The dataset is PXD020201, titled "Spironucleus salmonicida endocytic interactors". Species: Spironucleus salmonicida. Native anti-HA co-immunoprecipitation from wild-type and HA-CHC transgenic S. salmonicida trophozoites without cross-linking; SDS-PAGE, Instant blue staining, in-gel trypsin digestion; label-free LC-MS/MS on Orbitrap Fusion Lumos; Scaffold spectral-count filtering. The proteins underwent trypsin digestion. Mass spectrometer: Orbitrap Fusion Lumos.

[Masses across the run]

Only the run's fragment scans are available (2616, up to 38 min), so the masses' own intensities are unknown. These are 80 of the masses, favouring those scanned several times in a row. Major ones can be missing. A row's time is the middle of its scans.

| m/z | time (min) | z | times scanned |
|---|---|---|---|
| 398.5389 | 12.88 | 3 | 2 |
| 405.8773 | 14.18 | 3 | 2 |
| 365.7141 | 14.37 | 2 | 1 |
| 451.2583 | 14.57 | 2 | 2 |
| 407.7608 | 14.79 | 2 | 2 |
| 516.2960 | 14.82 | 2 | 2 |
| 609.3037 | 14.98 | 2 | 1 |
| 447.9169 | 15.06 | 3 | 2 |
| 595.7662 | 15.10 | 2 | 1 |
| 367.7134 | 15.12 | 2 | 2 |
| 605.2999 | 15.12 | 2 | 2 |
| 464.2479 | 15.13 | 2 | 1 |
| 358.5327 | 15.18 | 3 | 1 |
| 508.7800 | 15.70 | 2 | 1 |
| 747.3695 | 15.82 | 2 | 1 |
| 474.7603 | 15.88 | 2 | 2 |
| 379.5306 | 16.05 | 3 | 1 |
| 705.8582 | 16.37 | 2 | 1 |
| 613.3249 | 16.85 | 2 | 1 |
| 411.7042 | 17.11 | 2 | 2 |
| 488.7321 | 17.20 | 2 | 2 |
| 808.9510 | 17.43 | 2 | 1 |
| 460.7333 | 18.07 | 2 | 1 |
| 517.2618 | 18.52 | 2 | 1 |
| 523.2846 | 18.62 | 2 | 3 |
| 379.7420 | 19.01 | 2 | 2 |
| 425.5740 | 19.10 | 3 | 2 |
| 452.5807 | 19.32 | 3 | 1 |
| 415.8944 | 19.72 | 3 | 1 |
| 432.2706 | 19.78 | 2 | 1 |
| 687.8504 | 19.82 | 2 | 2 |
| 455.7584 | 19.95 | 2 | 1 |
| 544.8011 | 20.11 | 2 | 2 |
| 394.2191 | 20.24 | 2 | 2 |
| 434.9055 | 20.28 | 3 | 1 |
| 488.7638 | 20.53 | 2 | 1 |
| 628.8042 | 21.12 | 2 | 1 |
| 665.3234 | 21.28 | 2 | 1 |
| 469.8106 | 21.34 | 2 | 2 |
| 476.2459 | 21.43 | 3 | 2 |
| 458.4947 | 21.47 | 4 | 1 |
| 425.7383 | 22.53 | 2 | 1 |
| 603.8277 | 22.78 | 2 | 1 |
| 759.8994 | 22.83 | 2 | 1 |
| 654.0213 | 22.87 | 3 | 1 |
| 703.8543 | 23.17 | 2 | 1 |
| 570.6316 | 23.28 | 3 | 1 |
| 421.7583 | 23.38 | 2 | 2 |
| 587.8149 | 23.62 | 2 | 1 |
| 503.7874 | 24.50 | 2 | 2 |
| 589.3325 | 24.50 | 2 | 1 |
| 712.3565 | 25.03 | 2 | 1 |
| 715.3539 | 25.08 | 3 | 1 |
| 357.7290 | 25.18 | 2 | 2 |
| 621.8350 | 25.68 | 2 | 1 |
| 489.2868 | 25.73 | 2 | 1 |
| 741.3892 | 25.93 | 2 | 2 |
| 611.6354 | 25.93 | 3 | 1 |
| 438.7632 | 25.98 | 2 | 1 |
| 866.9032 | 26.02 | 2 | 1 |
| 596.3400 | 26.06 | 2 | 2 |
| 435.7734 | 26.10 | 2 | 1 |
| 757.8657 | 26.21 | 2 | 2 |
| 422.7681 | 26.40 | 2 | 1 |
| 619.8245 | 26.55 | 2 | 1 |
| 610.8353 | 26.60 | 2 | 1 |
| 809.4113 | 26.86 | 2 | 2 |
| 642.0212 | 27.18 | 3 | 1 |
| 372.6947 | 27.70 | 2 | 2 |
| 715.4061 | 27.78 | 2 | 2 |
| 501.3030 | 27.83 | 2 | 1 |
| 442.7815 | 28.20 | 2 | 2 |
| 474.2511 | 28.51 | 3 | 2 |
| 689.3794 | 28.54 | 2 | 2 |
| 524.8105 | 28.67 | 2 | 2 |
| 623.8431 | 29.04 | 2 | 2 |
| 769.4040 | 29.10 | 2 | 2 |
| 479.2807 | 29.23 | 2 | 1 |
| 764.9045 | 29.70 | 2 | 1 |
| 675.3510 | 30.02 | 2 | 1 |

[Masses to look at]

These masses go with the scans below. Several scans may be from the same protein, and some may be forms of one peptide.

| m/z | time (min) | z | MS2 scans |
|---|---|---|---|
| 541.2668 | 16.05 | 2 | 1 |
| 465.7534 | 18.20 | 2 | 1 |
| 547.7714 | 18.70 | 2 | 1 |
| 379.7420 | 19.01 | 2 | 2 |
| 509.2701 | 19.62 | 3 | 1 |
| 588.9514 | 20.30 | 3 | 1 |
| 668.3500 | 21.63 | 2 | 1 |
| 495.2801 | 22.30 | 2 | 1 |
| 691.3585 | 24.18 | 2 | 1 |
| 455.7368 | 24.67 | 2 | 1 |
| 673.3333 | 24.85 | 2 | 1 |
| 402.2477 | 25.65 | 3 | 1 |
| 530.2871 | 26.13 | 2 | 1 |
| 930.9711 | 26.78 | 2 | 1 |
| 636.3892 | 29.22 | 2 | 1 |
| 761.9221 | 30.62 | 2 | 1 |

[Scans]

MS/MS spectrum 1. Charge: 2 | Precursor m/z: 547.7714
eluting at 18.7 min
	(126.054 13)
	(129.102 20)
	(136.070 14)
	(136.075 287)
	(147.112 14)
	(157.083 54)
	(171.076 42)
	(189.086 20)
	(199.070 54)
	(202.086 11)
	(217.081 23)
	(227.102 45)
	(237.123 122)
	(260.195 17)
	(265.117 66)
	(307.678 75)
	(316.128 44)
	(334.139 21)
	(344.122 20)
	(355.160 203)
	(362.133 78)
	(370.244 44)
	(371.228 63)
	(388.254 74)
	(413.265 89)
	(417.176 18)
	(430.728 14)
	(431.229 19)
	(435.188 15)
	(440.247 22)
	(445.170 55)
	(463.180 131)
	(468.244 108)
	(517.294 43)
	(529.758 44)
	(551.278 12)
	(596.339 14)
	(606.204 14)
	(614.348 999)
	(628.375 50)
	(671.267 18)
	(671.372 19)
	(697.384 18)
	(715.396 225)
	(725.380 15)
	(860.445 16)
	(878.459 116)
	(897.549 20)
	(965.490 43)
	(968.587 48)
Ion assignments: 147.112 = y1 +K | 260.195 = y2 +L | 388.254 = y3 +Q | 517.294 = y4 +E | 614.348 = y5 +P | 307.678 = y5²⁺ | 715.396 = y6 +T | 878.459 = y7 +Y | 965.490 = y8 +S | 217.081 = b2 +ES | 129.102 = y1-H2O | 370.244 = y3-H2O | 371.228 = y3-NH3 | 596.339 = y5-H2O | 697.384 = y6-H2O | 860.445 = y7-H2O | 430.728 = y7-H2O²⁺ | 199.070 = b2-H2O | 362.133 = b3-H2O | 463.180 = b4-H2O | 189.086 = a2 | 227.102 = internal PE | 237.123 = internal YT-CO | 265.117 = internal YT | 355.160 = internal PEQ | 468.244 = internal PEQL | 136.075 = Y immonium
First choice: ESYTPEQLK
Posterior probability: 0.99

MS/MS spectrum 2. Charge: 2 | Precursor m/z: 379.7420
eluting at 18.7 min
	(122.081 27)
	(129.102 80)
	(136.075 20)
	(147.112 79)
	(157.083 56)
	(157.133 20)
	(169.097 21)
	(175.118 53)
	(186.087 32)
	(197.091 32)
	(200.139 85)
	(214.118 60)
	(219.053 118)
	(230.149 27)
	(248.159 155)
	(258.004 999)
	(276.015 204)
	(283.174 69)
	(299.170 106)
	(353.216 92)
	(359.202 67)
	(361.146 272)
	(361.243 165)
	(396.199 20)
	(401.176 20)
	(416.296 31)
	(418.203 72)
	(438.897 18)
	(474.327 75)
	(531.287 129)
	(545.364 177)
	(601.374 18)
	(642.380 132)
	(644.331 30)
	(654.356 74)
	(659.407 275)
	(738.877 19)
Ion assignments: 147.112 = y1 +K | 248.159 = y2 +T | 361.243 = y3 +L | 474.327 = y4 +I | 545.364 = y5 +A | 659.407 = y6 +N | 214.118 = b2 +VN | 129.102 = y1-H2O | 230.149 = y2-H2O | 642.380 = y6-NH3 | 197.091 = b2-NH3 | 299.170 = internal NAI
First choice: VNAILTK
Posterior probability: 0.99

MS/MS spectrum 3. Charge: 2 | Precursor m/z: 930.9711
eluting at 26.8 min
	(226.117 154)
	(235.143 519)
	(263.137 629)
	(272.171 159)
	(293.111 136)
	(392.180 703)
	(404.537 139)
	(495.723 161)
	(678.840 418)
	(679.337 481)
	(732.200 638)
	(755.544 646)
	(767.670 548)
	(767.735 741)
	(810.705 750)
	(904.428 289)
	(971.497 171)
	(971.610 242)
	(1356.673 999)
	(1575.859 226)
Ion assignments: 904.428 = y8 | 1356.673 = y12 | 678.840 = y12²⁺ | 263.137 = b2 +VY | 392.180 = b3 +E | 235.143 = a2 | 226.117 = internal PQ | 293.111 = internal YE | 679.337 = y12²⁺+i
First choice: VYELPQNIVQAENDTK
Posterior probability: 0.90

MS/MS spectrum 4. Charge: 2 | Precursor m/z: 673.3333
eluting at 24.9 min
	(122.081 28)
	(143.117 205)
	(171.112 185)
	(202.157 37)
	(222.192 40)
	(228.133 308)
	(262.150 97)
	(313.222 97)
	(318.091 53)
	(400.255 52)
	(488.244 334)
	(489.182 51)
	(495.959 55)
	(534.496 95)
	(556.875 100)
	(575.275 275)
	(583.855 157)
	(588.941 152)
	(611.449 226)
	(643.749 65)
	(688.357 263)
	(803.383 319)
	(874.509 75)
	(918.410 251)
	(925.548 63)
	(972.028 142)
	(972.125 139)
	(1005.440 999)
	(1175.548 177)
Ion assignments: 262.150 = y2 +SR | 488.244 = y4 +PE | 575.275 = y5 +S | 688.357 = y6 +L | 803.383 = y7 +D | 918.410 = y8 +D | 1005.440 = y9 +S | 1175.548 = y11 +GL | 171.112 = b2 +GL | 228.133 = b3 +G | 143.117 = a2 | 318.091 = internal SDD
First choice: GLGLSDDLSPESR
Posterior probability: 0.99

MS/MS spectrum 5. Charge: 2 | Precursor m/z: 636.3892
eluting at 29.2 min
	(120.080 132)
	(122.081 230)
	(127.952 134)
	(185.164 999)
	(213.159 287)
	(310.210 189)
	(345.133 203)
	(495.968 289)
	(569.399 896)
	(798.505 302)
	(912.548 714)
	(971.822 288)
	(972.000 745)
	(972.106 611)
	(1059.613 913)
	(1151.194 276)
Ion assignments: 569.399 = y5 | 798.505 = y7 +QT | 912.548 = y8 +N | 1059.613 = y9 +F | 213.159 = b2 +VI | 185.164 = a2 | 310.210 = internal PVI | 120.080 = F immonium
First choice: VIFNQTPVILK
Posterior probability: 0.90

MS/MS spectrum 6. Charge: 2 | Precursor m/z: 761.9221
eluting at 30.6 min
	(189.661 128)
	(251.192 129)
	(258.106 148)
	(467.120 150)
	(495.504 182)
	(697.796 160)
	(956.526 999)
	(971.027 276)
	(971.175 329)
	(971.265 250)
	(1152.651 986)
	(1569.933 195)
Ion assignments: 956.526 = y9 | 1152.651 = y11 +PV | 258.106 = b3 +AGE
First choice: AGELPVPAAFNAPIR
Posterior probability: 0.60
Could also be: none of these - 0.40

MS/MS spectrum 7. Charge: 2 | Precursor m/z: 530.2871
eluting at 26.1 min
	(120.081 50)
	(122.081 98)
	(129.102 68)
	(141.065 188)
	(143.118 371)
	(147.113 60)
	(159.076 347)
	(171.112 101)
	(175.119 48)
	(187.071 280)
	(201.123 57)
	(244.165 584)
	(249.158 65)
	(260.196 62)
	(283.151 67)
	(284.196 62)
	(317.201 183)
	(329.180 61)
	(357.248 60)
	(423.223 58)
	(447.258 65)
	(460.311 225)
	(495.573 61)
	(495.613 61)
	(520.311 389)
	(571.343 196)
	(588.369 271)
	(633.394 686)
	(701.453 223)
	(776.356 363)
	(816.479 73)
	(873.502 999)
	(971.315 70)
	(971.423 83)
Ion assignments: 147.113 = y1 +K | 260.196 = y2 +L | 460.311 = y4 +SL | 588.369 = y5 +Q | 701.453 = y6 +I | 816.479 = y7 +D | 873.502 = y8 +G | 187.071 = b2 +GE | 129.102 = y1-H2O | 571.343 = y5-NH3 | 159.076 = a2 | 201.123 = internal SL | 329.180 = internal IQS
First choice: GEGDIQSLLK
Posterior probability: 0.99

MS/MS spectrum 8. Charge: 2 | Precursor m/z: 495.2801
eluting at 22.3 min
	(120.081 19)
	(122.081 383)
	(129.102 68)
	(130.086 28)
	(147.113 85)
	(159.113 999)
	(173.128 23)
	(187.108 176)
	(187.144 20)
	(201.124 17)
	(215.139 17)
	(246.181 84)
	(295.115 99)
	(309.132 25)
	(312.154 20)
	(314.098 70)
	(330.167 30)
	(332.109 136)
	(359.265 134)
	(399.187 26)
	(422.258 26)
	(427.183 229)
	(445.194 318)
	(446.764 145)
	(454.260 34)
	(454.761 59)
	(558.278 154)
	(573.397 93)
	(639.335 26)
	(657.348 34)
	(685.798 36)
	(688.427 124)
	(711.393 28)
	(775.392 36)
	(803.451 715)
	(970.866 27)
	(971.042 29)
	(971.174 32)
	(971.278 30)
Ion assignments: 147.113 = y1 +K | 246.181 = y2 +V | 359.265 = y3 +I | 573.397 = y5 +TI | 688.427 = y6 +D | 803.451 = y7 +D | 187.108 = b2 +SV | 129.102 = y1-H2O | 130.086 = y1-NH3 | 159.113 = a2 | 187.144 = internal TI-CO | 215.139 = internal TI | 312.154 = internal DTI-H2O | 314.098 = internal DDT-H2O | 330.167 = internal DTI | 332.109 = internal DDT | 445.194 = internal DDTI
First choice: SVDDTIIVK
Posterior probability: 0.99

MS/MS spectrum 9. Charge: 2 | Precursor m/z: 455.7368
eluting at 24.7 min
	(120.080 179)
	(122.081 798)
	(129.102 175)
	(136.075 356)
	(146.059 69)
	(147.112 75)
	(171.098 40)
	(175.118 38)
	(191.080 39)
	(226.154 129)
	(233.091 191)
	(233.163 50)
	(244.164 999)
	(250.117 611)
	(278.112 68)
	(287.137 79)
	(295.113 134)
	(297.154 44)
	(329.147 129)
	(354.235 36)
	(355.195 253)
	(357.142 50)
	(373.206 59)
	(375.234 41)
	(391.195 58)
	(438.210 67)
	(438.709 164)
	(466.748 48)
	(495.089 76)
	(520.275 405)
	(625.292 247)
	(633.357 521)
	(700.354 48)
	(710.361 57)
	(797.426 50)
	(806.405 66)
Ion assignments: 147.112 = y1 +K | 244.164 = y2 +P | 373.206 = y3 +E | 520.275 = y4 +F | 633.357 = y5 +L | 278.112 = b2 +NY | 391.195 = b3 +L | 129.102 = y1-H2O | 226.154 = y2-H2O | 355.195 = y3-H2O | 250.117 = a2 | 120.080 = F immonium | 136.075 = Y immonium
First choice: NYLFEPK
Posterior probability: 0.99

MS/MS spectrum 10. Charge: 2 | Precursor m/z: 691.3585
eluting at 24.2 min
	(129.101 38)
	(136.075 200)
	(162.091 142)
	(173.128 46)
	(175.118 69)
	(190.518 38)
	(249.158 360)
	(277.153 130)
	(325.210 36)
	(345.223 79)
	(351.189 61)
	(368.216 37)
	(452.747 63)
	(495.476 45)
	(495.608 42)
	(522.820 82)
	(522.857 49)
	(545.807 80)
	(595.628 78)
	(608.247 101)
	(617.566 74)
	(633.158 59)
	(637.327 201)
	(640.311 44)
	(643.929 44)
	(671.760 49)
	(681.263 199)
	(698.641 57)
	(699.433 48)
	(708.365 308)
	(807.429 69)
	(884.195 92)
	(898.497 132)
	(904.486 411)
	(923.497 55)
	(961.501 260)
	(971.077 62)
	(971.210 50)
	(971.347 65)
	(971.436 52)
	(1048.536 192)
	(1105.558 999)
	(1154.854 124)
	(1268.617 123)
Ion assignments: 175.118 = y1 +R | 345.223 = y3 +GI | 637.327 = y5 +YE | 708.365 = y6 +A | 807.429 = y7 +V | 904.486 = y8 +P | 452.747 = y8²⁺ | 961.501 = y9 +G | 1048.536 = y10 +S | 1105.558 = y11 +G | 1268.617 = y12 +Y | 277.153 = b2 +IY | 249.158 = a2 | 136.075 = Y immonium
First choice: IYGSGPVAYEGIR
Posterior probability: 0.99

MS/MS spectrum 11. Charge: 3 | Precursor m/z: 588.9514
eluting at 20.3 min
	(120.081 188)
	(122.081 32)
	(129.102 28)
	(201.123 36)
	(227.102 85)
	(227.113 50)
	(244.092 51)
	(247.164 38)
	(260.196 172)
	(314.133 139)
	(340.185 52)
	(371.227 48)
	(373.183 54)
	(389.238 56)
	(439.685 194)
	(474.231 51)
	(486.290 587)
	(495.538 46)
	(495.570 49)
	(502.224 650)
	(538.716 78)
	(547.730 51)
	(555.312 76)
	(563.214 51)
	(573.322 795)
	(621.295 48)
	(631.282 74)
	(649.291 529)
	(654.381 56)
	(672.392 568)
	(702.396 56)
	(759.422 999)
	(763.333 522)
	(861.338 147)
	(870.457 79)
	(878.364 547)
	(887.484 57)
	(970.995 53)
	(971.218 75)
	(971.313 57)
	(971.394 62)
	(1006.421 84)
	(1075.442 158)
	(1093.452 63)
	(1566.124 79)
Ion assignments: 260.196 = y2 +LK | 389.238 = y3 +E | 486.290 = y4 +P | 573.322 = y5 +S | 672.392 = y6 +V | 759.422 = y7 +S | 887.484 = y8 +Q | 373.183 = b3 +SRE | 502.224 = b4 +E | 649.291 = b5 +F | 763.333 = b6 +N | 878.364 = b7 +D | 439.685 = b7²⁺ | 1006.421 = b8 +Q | 1093.452 = b9 +S | 129.102 = y1-H2O | 371.227 = y3-H2O | 555.312 = y5-H2O | 654.381 = y6-H2O | 870.457 = y8-NH3 | 227.113 = b2-NH3 | 631.282 = b5-H2O | 861.338 = b7-NH3 | 1075.442 = b9-H2O | 538.716 = b9-NH3²⁺ | 474.231 = a4 | 621.295 = a5 | 227.102 = internal PE | 244.092 = internal DQ | 314.133 = internal SPE | 340.185 = internal PEL | 120.081 = F immonium
First choice: SREEFNDQSVSPELK
Posterior probability: 0.99

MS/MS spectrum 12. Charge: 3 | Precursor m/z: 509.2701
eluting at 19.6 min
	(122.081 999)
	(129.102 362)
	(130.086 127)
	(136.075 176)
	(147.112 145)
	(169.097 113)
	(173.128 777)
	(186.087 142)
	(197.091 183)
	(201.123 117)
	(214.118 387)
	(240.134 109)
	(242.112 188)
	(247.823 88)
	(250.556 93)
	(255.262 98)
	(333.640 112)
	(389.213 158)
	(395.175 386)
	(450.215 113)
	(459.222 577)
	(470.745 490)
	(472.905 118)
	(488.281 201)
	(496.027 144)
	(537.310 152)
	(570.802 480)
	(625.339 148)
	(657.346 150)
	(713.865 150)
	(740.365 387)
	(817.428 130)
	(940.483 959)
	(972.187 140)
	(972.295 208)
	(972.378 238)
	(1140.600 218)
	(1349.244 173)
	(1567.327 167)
Ion assignments: 147.112 = y1 +K | 389.213 = y3 +NQ | 488.281 = y4 +V | 625.339 = y5 +H | 740.365 = y6 +D | 940.483 = y8 +SI | 470.745 = y8²⁺ | 1140.600 = y10 +SI | 570.802 = y10²⁺ | 713.865 = y13²⁺ +NAT | 214.118 = b2 +VN | 129.102 = y1-H2O | 130.086 = y1-NH3 | 197.091 = b2-NH3
First choice: VNATSISIDHVNQK
Posterior probability: 0.99

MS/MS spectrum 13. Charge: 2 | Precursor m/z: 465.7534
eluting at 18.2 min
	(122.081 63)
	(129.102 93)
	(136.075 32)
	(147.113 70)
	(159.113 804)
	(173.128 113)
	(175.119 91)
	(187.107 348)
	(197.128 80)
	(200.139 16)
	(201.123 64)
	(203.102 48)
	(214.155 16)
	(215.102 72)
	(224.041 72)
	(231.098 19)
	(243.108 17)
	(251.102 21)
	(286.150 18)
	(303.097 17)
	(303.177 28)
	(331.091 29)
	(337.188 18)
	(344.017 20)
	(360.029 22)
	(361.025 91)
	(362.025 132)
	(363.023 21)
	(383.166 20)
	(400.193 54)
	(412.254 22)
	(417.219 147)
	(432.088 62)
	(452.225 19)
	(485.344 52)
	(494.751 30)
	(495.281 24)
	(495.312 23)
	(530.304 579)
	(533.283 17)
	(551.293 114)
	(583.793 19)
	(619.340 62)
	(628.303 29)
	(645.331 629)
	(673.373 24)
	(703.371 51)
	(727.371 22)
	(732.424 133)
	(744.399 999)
Ion assignments: 175.119 = y1 +R | 303.177 = y2 +Q | 417.219 = y3 +N | 530.304 = y4 +I | 645.331 = y5 +D | 744.399 = y6 +V | 187.107 = b2 +SV | 286.150 = y2-NH3 | 400.193 = y3-NH3 | 628.303 = y5-NH3 | 727.371 = y6-NH3 | 159.113 = a2 | 215.102 = internal VD | 243.108 = internal NQ
First choice: SVVDINQR
Posterior probability: 0.99

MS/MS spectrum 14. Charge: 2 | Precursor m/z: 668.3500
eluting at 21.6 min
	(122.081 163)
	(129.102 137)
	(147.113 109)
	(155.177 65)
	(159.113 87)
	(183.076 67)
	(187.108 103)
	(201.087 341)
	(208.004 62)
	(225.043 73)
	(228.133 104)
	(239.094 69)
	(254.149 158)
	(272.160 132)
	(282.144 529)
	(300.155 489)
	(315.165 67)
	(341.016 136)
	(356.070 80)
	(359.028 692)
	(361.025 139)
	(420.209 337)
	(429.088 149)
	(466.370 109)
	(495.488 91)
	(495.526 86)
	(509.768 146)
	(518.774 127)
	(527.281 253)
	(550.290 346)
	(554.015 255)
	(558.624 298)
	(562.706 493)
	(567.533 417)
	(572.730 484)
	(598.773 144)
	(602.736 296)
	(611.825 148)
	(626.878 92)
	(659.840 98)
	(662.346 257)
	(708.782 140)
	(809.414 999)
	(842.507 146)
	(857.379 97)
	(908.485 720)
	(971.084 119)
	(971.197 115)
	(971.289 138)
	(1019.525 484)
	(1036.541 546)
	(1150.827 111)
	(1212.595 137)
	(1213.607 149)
Ion assignments: 147.113 = y1 +K | 420.209 = y4 +SGE | 662.346 = y6 +NK | 809.414 = y7 +F | 908.485 = y8 +V | 1036.541 = y9 +Q | 518.774 = y9²⁺ | 611.825 = y11²⁺ +SV | 201.087 = b2 +(ac)-AS | 300.155 = b3 +V | 527.281 = b5 +QV | 129.102 = y1-H2O | 315.165 = y3-H2O | 509.768 = y9-H2O²⁺ | 183.076 = b2-H2O | 282.144 = b3-H2O | 272.160 = a3 | 659.840 = p-NH3²⁺ | 159.113 = internal SV-CO | 187.108 = internal SV | 228.133 = internal VQ
First choice: (ac)-ASVQVFNKSGEK
Posterior probability: 0.99

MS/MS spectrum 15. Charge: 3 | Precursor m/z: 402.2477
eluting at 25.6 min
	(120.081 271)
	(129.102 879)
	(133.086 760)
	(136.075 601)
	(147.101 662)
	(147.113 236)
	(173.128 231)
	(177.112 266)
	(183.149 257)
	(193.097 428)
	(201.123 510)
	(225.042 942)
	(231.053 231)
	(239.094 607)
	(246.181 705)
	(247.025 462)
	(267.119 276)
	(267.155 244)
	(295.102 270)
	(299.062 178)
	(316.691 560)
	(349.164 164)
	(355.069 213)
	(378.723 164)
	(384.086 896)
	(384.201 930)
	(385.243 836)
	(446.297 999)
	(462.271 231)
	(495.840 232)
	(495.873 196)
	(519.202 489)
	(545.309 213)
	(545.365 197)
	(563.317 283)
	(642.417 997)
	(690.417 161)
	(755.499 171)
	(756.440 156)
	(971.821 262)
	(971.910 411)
Ion assignments: 147.113 = y1 +K | 246.181 = y2 +V | 446.297 = y4 +SI | 545.365 = y5 +V | 642.417 = y6 +P | 755.499 = y7 +L | 563.317 = b5 | 129.102 = y1-H2O | 545.309 = b5-H2O | 462.271 = internal GYKL | 136.075 = Y immonium
First choice: TGYKLPVSIVK
Posterior probability: 0.99

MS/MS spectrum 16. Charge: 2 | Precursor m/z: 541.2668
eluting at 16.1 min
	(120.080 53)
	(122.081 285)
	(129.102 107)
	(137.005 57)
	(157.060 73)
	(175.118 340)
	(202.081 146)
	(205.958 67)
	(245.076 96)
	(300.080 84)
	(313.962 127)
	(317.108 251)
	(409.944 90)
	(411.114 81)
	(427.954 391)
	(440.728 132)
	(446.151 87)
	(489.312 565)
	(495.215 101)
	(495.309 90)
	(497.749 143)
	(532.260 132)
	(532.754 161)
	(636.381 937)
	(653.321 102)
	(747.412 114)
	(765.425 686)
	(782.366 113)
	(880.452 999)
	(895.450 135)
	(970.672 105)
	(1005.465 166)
Ion assignments: 175.118 = y1 +R | 489.312 = y4 +SVK | 636.381 = y5 +F | 765.425 = y6 +E | 880.452 = y7 +D | 440.728 = y7²⁺ | 497.749 = y8²⁺ +N | 202.081 = b2 +SN | 317.108 = b3 +D | 446.151 = b4 +E | 747.412 = y6-H2O | 300.080 = b3-NH3 | 532.260 = p-H2O²⁺ | 532.754 = p-NH3²⁺ | 245.076 = internal DE | 120.080 = F immonium
First choice: SNDEFSVKR
Posterior probability: 0.99

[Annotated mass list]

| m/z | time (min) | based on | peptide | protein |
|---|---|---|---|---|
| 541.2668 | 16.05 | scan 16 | SNDEFSVKR | Uncharacterized protein (V6LMD0) |
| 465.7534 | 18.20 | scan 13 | SVVDINQR | DNA helicase (V6LXI7) |
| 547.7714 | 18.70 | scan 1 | ESYTPEQLK | V-type proton ATPase subunit a (V6LGS4) |
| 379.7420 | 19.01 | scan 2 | VNAILTK | V-type proton ATPase subunit a (V6LGS4) |
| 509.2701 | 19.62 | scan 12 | VNATSISIDHVNQK | V-type proton ATPase subunit a (V6LGS4) |
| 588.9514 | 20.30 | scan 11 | SREEFNDQSVSPELK | DNA helicase (V6LXI7) |
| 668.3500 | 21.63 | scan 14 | (ac)-ASVQVFNKSGEK | Large ribosomal subunit protein uL4 (V6LLG6) |
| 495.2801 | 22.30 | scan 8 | SVDDTIIVK | DNA helicase (V6LXI7) |
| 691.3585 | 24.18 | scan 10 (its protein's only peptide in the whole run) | IYGSGPVAYEGIR | Hybrid cluster protein 2 (K7R8P0) (rests on one peptide) |
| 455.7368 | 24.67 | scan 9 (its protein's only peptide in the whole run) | NYLFEPK | FHA domain-containing protein (V6M7H5) (rests on one peptide) |
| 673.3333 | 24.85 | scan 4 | GLGLSDDLSPESR | RuvB-like helicase (V6M489) |
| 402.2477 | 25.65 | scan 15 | TGYKLPVSIVK | Large ribosomal subunit protein uL4 (V6LLG6) |
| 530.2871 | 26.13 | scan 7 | GEGDIQSLLK | DNA helicase (V6LXI7) |
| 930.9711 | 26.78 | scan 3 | VYELPQNIVQAENDTK | V-type proton ATPase subunit a (V6LGS4) |
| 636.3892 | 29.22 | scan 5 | VIFNQTPVILK | Uncharacterized protein (V6LMD0) |
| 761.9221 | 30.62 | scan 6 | AGELPVPAAFNAPIR (uncertain) | Large ribosomal subunit protein uL4 (V6LLG6), if the peptide is right |

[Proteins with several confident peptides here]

- Scans 1, 2, 3 and 12: 4 peptides of V-type proton ATPase subunit a (SS50377_16760, V6LGS4). These scans cover residues 136-149, 231-246, 263-269 and 339-347 of its 792 residues.
- Scans 5 and 16: 2 peptides of Uncharacterized protein (SS50377_18710, V6LMD0). These scans cover residues 579-587 and 592-602 of its 720 residues.
- Scans 7, 8, 11 and 13: 4 peptides of DNA helicase (SS50377_10811, V6LXI7). These scans cover residues 302-310, 397-406, 515-529 and 707-714 of its 899 residues.
- Scans 14 and 15: 2 peptides of Large ribosomal subunit protein uL4 (SS50377_18866, V6LLG6). These scans cover residues 2-13 and 254-264 of its 312 residues. Scan 6 may belong here too.